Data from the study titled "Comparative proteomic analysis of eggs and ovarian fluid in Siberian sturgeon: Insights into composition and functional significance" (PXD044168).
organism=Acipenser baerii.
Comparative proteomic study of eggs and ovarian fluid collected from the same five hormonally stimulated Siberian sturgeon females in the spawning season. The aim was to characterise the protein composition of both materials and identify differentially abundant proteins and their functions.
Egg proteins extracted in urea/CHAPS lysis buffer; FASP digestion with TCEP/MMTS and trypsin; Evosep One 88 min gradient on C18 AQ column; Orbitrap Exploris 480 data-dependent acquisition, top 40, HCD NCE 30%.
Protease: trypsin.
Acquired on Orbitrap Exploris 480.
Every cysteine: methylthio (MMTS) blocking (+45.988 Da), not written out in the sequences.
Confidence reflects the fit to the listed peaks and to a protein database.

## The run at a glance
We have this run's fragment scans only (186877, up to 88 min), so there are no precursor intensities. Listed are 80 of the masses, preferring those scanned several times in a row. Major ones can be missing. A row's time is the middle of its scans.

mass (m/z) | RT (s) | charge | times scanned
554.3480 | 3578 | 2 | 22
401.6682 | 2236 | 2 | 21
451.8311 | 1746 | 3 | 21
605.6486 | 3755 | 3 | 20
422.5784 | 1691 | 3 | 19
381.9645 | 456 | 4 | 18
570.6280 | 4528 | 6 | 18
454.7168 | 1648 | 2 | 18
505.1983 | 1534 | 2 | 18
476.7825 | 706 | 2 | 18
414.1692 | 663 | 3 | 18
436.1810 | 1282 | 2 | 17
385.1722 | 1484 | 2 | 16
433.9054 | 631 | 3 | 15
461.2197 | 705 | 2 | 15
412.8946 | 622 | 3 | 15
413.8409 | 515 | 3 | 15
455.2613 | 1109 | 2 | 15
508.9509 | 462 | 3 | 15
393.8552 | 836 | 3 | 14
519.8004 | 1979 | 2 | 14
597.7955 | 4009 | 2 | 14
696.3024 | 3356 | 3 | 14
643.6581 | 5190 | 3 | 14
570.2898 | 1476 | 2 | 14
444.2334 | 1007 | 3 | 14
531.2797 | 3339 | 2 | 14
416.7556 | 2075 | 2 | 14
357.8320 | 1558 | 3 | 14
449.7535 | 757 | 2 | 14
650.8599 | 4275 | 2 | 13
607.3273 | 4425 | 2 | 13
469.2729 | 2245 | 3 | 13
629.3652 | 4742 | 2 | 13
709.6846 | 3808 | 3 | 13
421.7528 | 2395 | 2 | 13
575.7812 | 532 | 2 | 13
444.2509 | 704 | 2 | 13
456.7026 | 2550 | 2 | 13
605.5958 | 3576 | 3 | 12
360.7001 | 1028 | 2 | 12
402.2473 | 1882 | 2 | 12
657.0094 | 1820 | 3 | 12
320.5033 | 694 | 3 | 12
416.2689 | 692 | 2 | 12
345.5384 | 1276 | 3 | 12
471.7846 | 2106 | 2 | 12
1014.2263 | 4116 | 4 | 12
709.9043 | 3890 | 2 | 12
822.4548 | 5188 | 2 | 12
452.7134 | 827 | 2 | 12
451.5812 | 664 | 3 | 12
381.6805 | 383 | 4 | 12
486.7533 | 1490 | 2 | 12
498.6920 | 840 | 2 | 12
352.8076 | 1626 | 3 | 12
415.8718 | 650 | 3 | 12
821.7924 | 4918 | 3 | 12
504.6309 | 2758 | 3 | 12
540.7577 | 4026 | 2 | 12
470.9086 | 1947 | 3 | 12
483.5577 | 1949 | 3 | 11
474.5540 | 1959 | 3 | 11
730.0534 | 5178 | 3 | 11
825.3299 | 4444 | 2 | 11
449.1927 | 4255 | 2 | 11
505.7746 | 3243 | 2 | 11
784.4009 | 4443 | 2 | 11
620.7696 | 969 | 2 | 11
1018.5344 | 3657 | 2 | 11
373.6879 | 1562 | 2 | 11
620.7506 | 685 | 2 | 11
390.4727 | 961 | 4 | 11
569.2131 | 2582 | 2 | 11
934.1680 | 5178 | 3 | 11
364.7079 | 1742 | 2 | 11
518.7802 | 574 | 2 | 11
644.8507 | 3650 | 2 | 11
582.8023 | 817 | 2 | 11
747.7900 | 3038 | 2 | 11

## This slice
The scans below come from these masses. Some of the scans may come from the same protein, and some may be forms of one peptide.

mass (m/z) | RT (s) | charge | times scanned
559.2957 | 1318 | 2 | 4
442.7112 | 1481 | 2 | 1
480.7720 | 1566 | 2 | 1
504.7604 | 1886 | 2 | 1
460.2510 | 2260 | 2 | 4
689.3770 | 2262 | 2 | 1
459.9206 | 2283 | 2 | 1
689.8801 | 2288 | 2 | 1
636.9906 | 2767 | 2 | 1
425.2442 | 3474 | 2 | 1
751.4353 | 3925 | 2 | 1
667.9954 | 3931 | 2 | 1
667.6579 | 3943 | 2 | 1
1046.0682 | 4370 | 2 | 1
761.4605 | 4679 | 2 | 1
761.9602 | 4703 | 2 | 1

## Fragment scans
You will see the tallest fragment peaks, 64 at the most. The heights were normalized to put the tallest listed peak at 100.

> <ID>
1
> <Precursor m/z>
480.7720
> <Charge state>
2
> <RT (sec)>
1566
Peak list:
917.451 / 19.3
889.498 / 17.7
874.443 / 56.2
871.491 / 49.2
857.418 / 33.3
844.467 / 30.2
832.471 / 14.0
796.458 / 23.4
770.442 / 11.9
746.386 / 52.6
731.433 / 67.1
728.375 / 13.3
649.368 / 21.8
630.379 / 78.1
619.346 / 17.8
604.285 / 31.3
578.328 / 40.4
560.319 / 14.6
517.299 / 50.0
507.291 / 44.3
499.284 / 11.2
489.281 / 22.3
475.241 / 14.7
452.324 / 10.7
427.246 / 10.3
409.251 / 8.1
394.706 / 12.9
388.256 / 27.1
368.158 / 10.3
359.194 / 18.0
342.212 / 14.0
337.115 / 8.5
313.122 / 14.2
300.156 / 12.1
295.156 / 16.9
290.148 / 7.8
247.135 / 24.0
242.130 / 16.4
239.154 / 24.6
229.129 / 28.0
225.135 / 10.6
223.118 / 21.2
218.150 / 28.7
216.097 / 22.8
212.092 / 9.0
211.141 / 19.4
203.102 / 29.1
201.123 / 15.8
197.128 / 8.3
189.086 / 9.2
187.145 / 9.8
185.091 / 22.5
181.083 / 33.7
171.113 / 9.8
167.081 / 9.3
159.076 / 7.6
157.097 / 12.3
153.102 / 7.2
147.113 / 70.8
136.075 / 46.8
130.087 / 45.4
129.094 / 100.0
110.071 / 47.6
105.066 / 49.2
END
Peak annotations: 147.113 is y1 +K, 218.150 is y2 +A, 388.256 is y4 +GL, 517.299 is y5 +E, 630.379 is y6 +L, 731.433 is y7 +T, 832.471 is y8 +T, 889.498 is y9 +G, 130.087 is y1-NH3, 201.123 is y2-NH3, 499.284 is y5-H2O, 871.491 is y9-H2O, 300.156 is internal LEG
Best hit: AGTTLEGLAK
How sure: 99%
Source protein: 3-ketoacyl-CoA thiolase, peroxisomal (EOD39_12032, A0A444UM82, Acipenser ruthenus)

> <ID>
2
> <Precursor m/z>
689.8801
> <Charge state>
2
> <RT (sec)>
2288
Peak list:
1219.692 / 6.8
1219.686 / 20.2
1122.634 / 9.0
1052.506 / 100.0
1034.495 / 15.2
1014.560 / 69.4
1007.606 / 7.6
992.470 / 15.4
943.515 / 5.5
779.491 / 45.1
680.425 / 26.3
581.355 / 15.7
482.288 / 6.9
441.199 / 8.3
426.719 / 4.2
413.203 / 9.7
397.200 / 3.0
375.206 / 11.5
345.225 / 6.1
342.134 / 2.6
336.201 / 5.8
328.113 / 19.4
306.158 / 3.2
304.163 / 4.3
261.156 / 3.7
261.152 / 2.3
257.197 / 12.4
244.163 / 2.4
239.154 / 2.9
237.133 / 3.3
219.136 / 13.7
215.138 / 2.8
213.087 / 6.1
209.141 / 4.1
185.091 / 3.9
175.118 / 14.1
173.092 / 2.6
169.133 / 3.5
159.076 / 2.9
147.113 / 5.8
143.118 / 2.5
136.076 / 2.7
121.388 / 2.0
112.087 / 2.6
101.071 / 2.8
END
Peak annotations: 175.118 is y1 +R, 345.225 is y3 +GL, 482.288 is y4 +H, 581.355 is y5 +V, 680.425 is y6 +V, 779.491 is y7 +V, 1007.606 is y9 +DI, 1122.634 is y10 +D, 1219.686 is y11 +P, 159.076 is b2 +AS, 328.113 is internal PDD, 441.199 is internal PDDI, 112.087 is Imm-R-NH3
Best hit: ASPDDIVVVHGLR selected as M+1
How sure: 99%
Source protein: 3-ketoacyl-CoA thiolase, peroxisomal (EOD39_12032, A0A444UM82, Acipenser ruthenus)

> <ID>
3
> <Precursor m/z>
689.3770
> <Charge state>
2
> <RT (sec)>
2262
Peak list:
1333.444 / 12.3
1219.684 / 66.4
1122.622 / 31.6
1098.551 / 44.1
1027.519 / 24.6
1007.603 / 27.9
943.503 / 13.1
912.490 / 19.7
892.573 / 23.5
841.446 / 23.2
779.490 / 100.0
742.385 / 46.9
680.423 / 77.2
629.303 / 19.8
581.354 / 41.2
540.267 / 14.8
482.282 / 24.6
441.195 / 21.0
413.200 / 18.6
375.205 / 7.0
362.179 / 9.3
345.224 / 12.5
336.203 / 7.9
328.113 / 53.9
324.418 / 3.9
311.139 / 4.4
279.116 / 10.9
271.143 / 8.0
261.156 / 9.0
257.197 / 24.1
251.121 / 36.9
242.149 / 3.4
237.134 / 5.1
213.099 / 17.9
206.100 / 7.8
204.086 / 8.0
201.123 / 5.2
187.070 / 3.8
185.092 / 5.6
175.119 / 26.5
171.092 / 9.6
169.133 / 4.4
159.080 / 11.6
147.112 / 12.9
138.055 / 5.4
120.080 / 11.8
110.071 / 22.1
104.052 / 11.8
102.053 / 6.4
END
Peak annotations: 175.119 is y1 +R, 345.224 is y3 +GL, 482.282 is y4 +H, 581.354 is y5 +V, 680.423 is y6 +V, 779.490 is y7 +V, 892.573 is y8 +I, 1007.603 is y9 +D, 1122.622 is y10 +D, 1219.684 is y11 +P, 185.092 is internal SP, 237.134 is internal VH, 328.113 is internal PDD, 336.203 is internal VVH, 441.195 is internal PDDI, 540.267 is internal PDDIV, 110.071 is Imm-H
Best hit: ASPDDIVVVHGLR
How sure: 99%
Source protein: 3-ketoacyl-CoA thiolase, peroxisomal (EOD39_12032, A0A444UM82, Acipenser ruthenus)
Likely co-fragmented peptide: MFADAVLSTHER, 2+, precursor 688.84. Ions: 279.116 is b2, 629.303 is y5, 742.385 is y6, 912.490 is y8, 1027.519 is y9, 1098.551 is y10

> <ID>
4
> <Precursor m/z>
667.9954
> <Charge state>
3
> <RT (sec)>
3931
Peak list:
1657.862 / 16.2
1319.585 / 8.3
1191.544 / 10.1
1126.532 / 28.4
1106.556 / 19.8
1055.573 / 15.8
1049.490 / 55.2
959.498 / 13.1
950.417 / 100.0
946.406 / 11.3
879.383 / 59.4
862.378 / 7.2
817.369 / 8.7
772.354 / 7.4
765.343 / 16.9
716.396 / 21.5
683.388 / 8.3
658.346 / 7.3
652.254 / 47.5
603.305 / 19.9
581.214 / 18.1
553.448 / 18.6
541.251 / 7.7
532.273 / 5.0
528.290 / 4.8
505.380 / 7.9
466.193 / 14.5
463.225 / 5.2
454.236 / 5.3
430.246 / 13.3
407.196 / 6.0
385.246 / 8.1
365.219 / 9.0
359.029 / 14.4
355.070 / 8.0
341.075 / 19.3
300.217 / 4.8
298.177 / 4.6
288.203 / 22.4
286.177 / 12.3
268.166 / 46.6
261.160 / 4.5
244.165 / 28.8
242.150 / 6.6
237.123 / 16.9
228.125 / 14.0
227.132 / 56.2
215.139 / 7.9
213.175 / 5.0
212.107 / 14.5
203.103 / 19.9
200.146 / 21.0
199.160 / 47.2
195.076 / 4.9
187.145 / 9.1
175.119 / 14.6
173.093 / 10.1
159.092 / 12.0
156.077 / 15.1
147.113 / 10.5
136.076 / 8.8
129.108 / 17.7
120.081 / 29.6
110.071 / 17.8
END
Peak annotations: 175.119 is y1 +R, 288.203 is y2 +I, 532.273 is y4 +ED, 603.305 is y5 +A, 716.396 is y6 +L, 1055.573 is y9 +PEL, 528.290 is y9²⁺, 541.251 is b6, 817.369 is b8 +FE, 946.406 is b9 +E, 110.071 is Imm-H, 120.081 is Imm-F
Best hit: GGHFAAFEEPELLAEDIR selected as M+1
How sure: 90%
Source protein: Epoxide hydrolase (EOD39_20627, A0A444UUX4, Acipenser ruthenus)

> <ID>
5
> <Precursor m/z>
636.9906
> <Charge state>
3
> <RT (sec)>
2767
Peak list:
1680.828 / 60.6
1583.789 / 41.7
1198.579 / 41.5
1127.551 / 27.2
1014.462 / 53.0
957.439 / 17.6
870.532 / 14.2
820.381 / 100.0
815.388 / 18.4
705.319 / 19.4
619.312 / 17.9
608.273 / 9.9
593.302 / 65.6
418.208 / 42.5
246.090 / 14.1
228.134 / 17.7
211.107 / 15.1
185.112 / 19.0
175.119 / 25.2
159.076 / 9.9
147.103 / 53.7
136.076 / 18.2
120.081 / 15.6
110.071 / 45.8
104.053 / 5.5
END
Peak annotations: 175.119 is y1 +R, 820.381 is y8, 957.439 is y9 +H, 1014.462 is y10 +G, 1127.551 is y11 +L, 1198.579 is y12 +A, 1583.789 is y17, 1680.828 is y18 +P, 228.134 is b2 +LN, 705.319 is y7-H2O, 211.107 is b2-NH3, 159.076 is internal TG, 110.071 is Imm-H
Best hit: LNPSGGAIALGHPLGCTGAR selected as M+1
How sure: 90%
Source protein: 3-ketoacyl-CoA thiolase, peroxisomal (EOD39_12032, A0A444UM82, Acipenser ruthenus)

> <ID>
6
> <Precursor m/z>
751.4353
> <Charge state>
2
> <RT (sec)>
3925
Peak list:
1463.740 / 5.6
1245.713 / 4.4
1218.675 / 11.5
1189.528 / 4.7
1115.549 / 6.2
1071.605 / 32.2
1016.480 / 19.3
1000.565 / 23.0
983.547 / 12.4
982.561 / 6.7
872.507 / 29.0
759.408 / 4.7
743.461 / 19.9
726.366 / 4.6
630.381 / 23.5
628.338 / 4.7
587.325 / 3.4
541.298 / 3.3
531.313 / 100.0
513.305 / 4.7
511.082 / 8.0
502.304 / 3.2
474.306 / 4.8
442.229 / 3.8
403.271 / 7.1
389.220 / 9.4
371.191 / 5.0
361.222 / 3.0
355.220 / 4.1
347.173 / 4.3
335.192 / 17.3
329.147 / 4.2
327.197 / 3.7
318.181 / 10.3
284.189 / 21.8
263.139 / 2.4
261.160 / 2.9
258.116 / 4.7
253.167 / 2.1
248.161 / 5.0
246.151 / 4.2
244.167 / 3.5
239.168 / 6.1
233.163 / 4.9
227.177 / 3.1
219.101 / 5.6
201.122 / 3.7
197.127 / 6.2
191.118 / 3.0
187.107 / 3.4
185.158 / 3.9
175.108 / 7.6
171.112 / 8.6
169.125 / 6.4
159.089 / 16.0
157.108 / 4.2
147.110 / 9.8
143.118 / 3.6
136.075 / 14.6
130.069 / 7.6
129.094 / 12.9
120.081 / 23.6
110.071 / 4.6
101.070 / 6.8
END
Peak annotations: 147.110 is y1 +K, 248.161 is y2 +T, 335.192 is y3 +S, 531.313 is y5 +PV, 630.381 is y6 +V, 743.461 is y7 +I, 872.507 is y8 +E, 1000.565 is y9 +Q, 1071.605 is y10 +A, 1218.675 is y11 +F, 171.112 is b2 +LG, 502.304 is b5 +LFA, 759.408 is b7 +QE, 513.305 is y5-H2O, 982.561 is y9-H2O, 983.547 is y9-NH3, 143.118 is a2, 474.306 is a5, 187.107 is internal VS, 197.127 is internal VP, 233.163 is internal LF-CO, 261.160 is internal LF, 318.181 is internal GLF, 329.147 is internal AQE, 347.173 is internal FAQ, 371.191 is internal QEI, 389.220 is internal GLFA, 442.229 is internal AQEI, 101.070 is Imm-Q, 120.081 is Imm-F
Best hit: LGLFAQEIVPVSTK
How sure: 99%
Source protein: 3-ketoacyl-CoA thiolase, peroxisomal (EOD39_12032, A0A444UM82, Acipenser ruthenus)

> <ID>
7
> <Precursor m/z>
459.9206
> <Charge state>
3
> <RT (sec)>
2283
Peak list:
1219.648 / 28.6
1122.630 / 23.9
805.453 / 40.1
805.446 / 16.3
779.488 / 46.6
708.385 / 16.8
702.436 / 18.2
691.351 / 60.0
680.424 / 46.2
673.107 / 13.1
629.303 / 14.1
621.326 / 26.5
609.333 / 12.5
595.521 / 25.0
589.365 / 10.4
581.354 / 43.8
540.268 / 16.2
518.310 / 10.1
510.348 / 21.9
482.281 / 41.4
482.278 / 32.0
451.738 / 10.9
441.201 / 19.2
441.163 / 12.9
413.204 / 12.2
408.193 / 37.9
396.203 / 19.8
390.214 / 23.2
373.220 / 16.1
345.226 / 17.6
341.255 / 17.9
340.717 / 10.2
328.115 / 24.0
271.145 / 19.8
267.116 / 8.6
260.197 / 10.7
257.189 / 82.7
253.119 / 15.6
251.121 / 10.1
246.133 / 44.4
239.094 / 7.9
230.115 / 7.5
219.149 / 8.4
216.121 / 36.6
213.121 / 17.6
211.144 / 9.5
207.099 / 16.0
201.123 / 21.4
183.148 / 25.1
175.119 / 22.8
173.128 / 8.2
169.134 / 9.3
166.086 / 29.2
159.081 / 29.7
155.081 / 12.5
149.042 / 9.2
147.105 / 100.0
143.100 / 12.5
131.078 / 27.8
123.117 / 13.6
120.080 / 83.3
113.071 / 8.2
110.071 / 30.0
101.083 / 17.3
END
Same neutral mass as scan 3, at another charge and at about the same time. Shared peaks include scan 3's y1, y3, y4, y5, y6, y7 and y10.
Peak annotations: 175.119 is y1 +R, 345.226 is y3 +GL, 482.281 is y4 +H, 581.354 is y5 +V, 680.424 is y6 +V, 340.717 is y6²⁺, 779.488 is y7 +V, 1122.630 is y10 +DDI, 110.071 is Imm-H
Best hit: ASPDDIVVVHGLR
How sure: 99%
Source protein: 3-ketoacyl-CoA thiolase, peroxisomal (EOD39_12032, A0A444UM82, Acipenser ruthenus)

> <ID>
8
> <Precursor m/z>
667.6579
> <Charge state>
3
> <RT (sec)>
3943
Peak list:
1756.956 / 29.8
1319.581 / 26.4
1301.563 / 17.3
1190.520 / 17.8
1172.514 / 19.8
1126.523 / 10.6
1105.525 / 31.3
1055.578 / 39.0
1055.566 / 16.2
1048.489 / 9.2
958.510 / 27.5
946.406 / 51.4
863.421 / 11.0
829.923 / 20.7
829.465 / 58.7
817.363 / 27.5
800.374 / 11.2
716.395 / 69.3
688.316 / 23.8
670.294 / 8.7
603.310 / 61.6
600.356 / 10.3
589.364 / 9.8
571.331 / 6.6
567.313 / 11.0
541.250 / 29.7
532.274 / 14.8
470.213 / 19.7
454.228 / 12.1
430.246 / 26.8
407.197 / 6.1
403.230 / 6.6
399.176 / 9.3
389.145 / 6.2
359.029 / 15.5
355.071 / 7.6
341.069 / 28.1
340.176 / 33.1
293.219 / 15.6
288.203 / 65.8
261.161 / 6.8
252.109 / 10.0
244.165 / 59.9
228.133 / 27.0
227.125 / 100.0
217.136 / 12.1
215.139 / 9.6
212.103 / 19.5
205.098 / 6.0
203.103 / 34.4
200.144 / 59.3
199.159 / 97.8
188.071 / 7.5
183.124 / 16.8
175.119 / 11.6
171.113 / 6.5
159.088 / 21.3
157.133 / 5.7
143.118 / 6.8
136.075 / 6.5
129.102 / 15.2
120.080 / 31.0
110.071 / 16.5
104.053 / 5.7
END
Peak annotations: 175.119 is y1 +R, 288.203 is y2 +I, 403.230 is y3 +D, 532.274 is y4 +E, 603.310 is y5 +A, 716.395 is y6 +L, 829.465 is y7 +L, 958.510 is y8 +E, 1055.578 is y9 +P, 252.109 is b3 +GGH, 399.176 is b4 +F, 470.213 is b5 +A, 541.250 is b6 +A, 688.316 is b7 +F, 817.363 is b8 +E, 946.406 is b9 +E, 1172.514 is b11 +PE, 110.071 is Imm-H, 120.080 is Imm-F
Best hit: GGHFAAFEEPELLAEDIR
How sure: 90%
Source protein: Epoxide hydrolase (EOD39_20627, A0A444UUX4, Acipenser ruthenus)

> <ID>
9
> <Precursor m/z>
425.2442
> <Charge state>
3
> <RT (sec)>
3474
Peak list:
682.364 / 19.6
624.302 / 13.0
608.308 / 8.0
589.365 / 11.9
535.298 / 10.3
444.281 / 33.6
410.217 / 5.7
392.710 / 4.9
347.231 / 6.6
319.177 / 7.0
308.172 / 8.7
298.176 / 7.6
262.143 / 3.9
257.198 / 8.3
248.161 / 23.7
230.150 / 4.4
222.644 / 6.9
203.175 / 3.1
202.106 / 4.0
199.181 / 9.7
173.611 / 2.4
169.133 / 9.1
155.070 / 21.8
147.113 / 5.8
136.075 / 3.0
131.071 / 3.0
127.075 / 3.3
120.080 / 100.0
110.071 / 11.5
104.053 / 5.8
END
Peak annotations: 147.113 is y1 +K, 248.161 is y2 +T, 347.231 is y3 +V, 444.281 is y4 +P, 222.644 is y4²⁺, 308.172 is b3 +GLH, 535.298 is b5 +LN, 682.364 is b6 +F, 230.150 is y2-H2O, 298.176 is internal PVT, 110.071 is Imm-H, 120.080 is Imm-F
Best hit: GLHLNFFPVTK selected as M+1
How sure: 99%
Source protein: Epoxide hydrolase (EOD39_20627, A0A444UUX4, Acipenser ruthenus)

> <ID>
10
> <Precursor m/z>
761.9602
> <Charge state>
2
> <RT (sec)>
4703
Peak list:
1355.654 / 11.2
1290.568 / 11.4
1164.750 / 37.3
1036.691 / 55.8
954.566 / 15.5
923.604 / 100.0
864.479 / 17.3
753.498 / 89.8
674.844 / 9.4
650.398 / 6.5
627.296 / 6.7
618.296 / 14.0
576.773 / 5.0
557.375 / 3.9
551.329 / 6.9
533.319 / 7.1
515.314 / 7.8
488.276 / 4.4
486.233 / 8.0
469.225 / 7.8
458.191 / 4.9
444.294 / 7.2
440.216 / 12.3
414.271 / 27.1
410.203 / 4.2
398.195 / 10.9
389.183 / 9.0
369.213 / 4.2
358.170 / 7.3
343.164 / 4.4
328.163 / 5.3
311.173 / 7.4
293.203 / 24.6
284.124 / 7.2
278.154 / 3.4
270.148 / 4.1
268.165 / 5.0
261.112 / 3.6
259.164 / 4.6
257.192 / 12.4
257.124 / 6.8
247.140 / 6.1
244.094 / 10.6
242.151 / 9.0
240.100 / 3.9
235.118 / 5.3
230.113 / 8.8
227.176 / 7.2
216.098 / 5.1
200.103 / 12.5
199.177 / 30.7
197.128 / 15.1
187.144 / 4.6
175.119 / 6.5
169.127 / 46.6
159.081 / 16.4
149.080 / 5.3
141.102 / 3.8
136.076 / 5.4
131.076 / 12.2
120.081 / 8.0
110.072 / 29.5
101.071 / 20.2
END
Peak annotations: 175.119 is y1 +R, 444.294 is y4 +GVL, 557.375 is y5 +L, 753.498 is y7 +PV, 923.604 is y9 +GL, 1036.691 is y10 +L, 1164.750 is y11 +Q, 230.113 is b3 +SAA, 358.170 is b4 +Q, 486.233 is b5 +Q, 268.165 is internal GLP, 328.163 is internal AQQ, 101.071 is Imm-Q
Best hit: SAAQQLGLPVLGVLR selected as M+1
How sure: 99%
Source protein: 3-ketoacyl-CoA thiolase, peroxisomal (EOD39_12032, A0A444UM82, Acipenser ruthenus)

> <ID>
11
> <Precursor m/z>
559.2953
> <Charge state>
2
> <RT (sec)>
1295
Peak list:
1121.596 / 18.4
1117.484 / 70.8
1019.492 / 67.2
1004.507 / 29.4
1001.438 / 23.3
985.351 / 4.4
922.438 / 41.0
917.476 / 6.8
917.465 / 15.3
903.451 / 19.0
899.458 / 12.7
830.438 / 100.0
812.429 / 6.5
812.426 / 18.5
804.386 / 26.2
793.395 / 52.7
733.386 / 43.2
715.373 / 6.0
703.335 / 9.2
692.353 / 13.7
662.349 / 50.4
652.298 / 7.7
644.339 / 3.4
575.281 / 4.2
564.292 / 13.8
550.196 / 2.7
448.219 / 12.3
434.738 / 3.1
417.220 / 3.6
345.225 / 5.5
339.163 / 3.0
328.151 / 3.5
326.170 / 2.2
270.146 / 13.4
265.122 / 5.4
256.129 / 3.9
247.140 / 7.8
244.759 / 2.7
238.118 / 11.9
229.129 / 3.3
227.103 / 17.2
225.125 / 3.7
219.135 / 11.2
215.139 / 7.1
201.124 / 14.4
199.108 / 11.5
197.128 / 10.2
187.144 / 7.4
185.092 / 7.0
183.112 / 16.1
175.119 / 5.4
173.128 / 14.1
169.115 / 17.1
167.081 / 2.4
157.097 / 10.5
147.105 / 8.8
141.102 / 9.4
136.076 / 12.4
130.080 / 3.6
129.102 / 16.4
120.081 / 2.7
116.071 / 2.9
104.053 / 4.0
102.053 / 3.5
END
Peak annotations: 175.119 is y1 +R, 345.225 is y3 +GI, 575.281 is y5 +DD, 703.335 is y6 +Q, 804.386 is y7 +T, 903.451 is y8 +V, 1004.507 is y9 +T, 215.139 is b2 +IT, 197.128 is b2-H2O, 187.144 is a2
Best hit: ITVTQDDGIR
How sure: 90%
Source protein: 3-ketoacyl-CoA thiolase, peroxisomal (EOD39_12032, A0A444UM82, Acipenser ruthenus)

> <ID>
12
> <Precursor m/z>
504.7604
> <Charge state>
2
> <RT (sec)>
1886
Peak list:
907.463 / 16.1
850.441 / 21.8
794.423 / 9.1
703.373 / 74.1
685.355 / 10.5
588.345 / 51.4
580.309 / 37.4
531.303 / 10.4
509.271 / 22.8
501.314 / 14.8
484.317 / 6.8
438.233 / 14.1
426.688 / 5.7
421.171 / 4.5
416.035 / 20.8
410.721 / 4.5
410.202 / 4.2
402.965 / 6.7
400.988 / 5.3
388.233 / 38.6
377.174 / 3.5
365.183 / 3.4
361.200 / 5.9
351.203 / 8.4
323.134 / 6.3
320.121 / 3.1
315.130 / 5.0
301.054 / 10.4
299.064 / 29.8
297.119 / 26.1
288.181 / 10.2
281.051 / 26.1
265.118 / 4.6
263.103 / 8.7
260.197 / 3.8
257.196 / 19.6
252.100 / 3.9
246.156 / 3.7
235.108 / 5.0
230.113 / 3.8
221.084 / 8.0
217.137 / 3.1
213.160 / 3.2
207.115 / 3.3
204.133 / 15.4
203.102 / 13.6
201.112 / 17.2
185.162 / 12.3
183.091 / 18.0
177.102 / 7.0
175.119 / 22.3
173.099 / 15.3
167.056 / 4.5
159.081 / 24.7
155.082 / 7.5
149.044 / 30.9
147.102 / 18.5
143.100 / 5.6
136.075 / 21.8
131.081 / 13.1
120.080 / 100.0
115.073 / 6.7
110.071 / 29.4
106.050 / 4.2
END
Peak annotations: 175.119 is y1 +R, 246.156 is y2 +A, 388.233 is y4 +AA, 501.314 is y5 +I, 588.345 is y6 +S, 703.373 is y7 +D, 850.441 is y8 +F, 907.463 is y9 +G, 421.171 is b4, 131.081 is a2, 320.121 is internal GFD, 120.080 is Imm-F
Best hit: TGFDSIAAAR
How sure: 99%
Source protein: Epoxide hydrolase (EOD39_20627, A0A444UUX4, Acipenser ruthenus)
Likely co-fragmented peptide: EANLAASFGK, 2+, precursor 504.26. Ions: 204.133 is y2, 315.130 is b3, 351.203 is y3, 438.233 is y4, 509.271 is y5, 580.309 is y6

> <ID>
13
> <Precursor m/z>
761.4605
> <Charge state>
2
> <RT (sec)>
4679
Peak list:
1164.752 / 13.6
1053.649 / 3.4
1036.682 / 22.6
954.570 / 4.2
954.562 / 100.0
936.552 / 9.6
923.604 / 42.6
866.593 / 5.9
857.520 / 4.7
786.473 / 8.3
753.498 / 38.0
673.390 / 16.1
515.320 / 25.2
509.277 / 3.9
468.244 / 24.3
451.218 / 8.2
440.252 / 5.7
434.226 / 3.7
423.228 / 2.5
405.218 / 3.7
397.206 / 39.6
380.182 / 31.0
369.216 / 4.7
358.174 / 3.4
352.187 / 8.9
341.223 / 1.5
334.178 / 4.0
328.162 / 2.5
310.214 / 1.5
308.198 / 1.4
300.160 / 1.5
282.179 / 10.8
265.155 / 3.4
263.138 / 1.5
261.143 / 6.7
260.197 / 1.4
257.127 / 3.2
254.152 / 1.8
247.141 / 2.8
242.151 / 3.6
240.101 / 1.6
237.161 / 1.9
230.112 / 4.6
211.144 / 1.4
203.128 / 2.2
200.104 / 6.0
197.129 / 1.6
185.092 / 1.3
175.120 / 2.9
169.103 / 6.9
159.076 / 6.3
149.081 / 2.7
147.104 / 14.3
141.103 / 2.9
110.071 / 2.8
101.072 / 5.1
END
Peak annotations: 175.120 is y1 +R, 753.498 is y7, 866.593 is y8 +L, 923.604 is y9 +G, 1036.682 is y10 +L, 1164.752 is y11 +Q, 159.076 is b2 +SA, 230.112 is b3 +A, 358.174 is b4 +Q, 310.214 is internal LPV, 328.162 is internal AQQ, 101.072 is Imm-Q
Best hit: SAAQQLGLPVLGVLR
How sure: 99%
Source protein: 3-ketoacyl-CoA thiolase, peroxisomal (EOD39_12032, A0A444UM82, Acipenser ruthenus)

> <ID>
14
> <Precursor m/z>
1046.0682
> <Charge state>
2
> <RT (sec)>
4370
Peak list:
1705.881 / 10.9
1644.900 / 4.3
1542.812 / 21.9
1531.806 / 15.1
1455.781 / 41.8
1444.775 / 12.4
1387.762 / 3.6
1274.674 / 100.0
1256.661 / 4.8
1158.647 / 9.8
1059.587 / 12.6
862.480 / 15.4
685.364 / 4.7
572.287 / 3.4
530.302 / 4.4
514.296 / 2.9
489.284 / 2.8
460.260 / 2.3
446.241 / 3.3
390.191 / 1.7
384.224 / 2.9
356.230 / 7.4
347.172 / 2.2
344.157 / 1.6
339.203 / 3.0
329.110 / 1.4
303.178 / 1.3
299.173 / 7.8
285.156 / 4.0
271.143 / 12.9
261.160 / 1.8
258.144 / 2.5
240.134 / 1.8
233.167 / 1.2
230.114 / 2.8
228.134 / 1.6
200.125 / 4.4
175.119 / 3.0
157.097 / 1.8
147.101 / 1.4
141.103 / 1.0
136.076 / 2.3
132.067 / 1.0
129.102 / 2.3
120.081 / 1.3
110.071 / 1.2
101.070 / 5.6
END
Peak annotations: 175.119 is y1 +R, 489.284 is y4 +TVN, 862.480 is y7 +PIY, 1274.674 is y11, 1387.762 is y12 +I, 1444.775 is y13 +G, 1531.806 is y14 +S, 1644.900 is y15 +L, 299.173 is b3 +VAQ, 446.241 is b4 +F, 1256.661 is y11-H2O, 685.364 is b7-H2O, 233.167 is internal FL-CO, 240.134 is internal LSG-H2O, 258.144 is internal LSG, 261.160 is internal FL, 347.172 is internal AQF, 460.260 is internal AQFL, 101.070 is Imm-Q, 120.081 is Imm-F, 136.076 is Imm-Y
Best hit: VAQFLSGIPESVPIYTVNR selected as M+1
How sure: 99%
Source protein: 3-ketoacyl-CoA thiolase, peroxisomal (EOD39_12032, A0A444UM82, Acipenser ruthenus)

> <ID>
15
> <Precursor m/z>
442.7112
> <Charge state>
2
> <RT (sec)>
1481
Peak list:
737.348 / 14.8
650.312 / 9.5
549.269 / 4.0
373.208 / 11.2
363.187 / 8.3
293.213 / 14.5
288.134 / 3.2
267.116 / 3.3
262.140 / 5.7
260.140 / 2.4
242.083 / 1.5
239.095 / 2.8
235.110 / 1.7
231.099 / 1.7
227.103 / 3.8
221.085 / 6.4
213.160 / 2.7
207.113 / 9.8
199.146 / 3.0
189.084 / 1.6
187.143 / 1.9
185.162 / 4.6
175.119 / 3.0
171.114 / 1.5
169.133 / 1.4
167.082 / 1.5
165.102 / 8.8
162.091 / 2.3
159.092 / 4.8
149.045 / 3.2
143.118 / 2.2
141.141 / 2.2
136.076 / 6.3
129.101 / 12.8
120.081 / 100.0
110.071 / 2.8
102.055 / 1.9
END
Peak annotations: 262.140 is y2 +DK, 363.187 is y3 +T, 549.269 is y4 +W, 650.312 is y5 +T, 737.348 is y6 +S, 235.110 is b2 +FS, 129.101 is y1-H2O, 207.113 is a2, 260.140 is internal TW-CO, 288.134 is internal TW, 120.081 is Imm-F, 159.092 is Imm-W
Best hit: FSTWTDK
How sure: 99%
Source protein: Epoxide hydrolase (EOD39_20627, A0A444UUX4, Acipenser ruthenus)

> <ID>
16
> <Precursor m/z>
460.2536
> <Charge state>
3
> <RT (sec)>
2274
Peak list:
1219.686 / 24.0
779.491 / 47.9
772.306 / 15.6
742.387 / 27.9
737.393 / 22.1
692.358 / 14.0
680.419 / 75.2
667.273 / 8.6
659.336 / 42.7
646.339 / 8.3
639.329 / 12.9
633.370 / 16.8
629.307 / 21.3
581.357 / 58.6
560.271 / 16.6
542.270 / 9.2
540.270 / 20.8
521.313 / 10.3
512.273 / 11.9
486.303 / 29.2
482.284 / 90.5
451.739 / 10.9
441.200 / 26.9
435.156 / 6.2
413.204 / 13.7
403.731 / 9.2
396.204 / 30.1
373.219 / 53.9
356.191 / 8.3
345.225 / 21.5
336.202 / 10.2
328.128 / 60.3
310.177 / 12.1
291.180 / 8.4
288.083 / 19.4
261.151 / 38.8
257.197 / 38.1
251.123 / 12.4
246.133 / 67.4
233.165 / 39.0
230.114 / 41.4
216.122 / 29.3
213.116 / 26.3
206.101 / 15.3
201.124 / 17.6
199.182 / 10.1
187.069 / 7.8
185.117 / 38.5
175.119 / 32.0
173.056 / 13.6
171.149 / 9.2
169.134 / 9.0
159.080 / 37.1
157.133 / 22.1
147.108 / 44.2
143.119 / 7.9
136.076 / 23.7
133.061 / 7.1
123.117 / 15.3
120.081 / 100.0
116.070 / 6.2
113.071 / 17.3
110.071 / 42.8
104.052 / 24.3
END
Peak annotations: 175.119 is y1 +R, 345.225 is y3 +GL, 482.284 is y4 +H, 581.357 is y5 +V, 291.180 is y5²⁺, 680.419 is y6 +V, 779.491 is y7 +V, 1219.686 is y11, 336.202 is internal VVH, 441.200 is internal PDDI, 540.270 is internal PDDIV, 110.071 is Imm-H
Best hit: ASPDDIVVVHGLR selected as M+1
How sure: 99%
Source protein: 3-ketoacyl-CoA thiolase, peroxisomal (EOD39_12032, A0A444UM82, Acipenser ruthenus)

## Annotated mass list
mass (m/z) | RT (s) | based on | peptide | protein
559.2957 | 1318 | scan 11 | ITVTQDDGIR | 3-ketoacyl-CoA thiolase, peroxisomal (A0A444UM82)
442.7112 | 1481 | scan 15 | FSTWTDK | Epoxide hydrolase (A0A444UUX4)
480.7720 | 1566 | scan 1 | AGTTLEGLAK | 3-ketoacyl-CoA thiolase, peroxisomal (A0A444UM82)
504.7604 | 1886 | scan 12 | TGFDSIAAAR | Epoxide hydrolase (A0A444UUX4)
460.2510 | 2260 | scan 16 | ASPDDIVVVHGLR selected as M+1 | 3-ketoacyl-CoA thiolase, peroxisomal (A0A444UM82)
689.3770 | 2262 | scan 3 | ASPDDIVVVHGLR | 3-ketoacyl-CoA thiolase, peroxisomal (A0A444UM82)
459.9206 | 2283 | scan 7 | ASPDDIVVVHGLR | 3-ketoacyl-CoA thiolase, peroxisomal (A0A444UM82)
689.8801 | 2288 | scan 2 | ASPDDIVVVHGLR selected as M+1 | 3-ketoacyl-CoA thiolase, peroxisomal (A0A444UM82)
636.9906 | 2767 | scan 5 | LNPSGGAIALGHPLGCTGAR selected as M+1 | 3-ketoacyl-CoA thiolase, peroxisomal (A0A444UM82)
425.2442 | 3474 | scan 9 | GLHLNFFPVTK selected as M+1 | Epoxide hydrolase (A0A444UUX4)
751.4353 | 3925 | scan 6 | LGLFAQEIVPVSTK | 3-ketoacyl-CoA thiolase, peroxisomal (A0A444UM82)
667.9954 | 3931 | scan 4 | GGHFAAFEEPELLAEDIR selected as M+1 | Epoxide hydrolase (A0A444UUX4)
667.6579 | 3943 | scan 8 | GGHFAAFEEPELLAEDIR | Epoxide hydrolase (A0A444UUX4)
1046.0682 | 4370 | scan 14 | VAQFLSGIPESVPIYTVNR selected as M+1 | 3-ketoacyl-CoA thiolase, peroxisomal (A0A444UM82)
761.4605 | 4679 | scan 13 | SAAQQLGLPVLGVLR | 3-ketoacyl-CoA thiolase, peroxisomal (A0A444UM82)
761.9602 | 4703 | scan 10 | SAAQQLGLPVLGVLR selected as M+1 | 3-ketoacyl-CoA thiolase, peroxisomal (A0A444UM82)

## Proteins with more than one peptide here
- Scans 1, 2, 3, 5, 6, 7, 10, 11, 13, 14 and 16: 7 peptides of 3-ketoacyl-CoA thiolase, peroxisomal (EOD39_12032, A0A444UM82, Acipenser ruthenus). These scans cover residues 34-46, 104-122, 190-203, 214-233, 265-279 and 400-419 of its 464 residues.
- Scans 4, 8, 9, 12 and 15: 4 peptides of Epoxide hydrolase (EOD39_20627, A0A444UUX4, Acipenser ruthenus). These scans cover residues 205-214, 253-263, 339-345 and 439-456 of its 464 residues.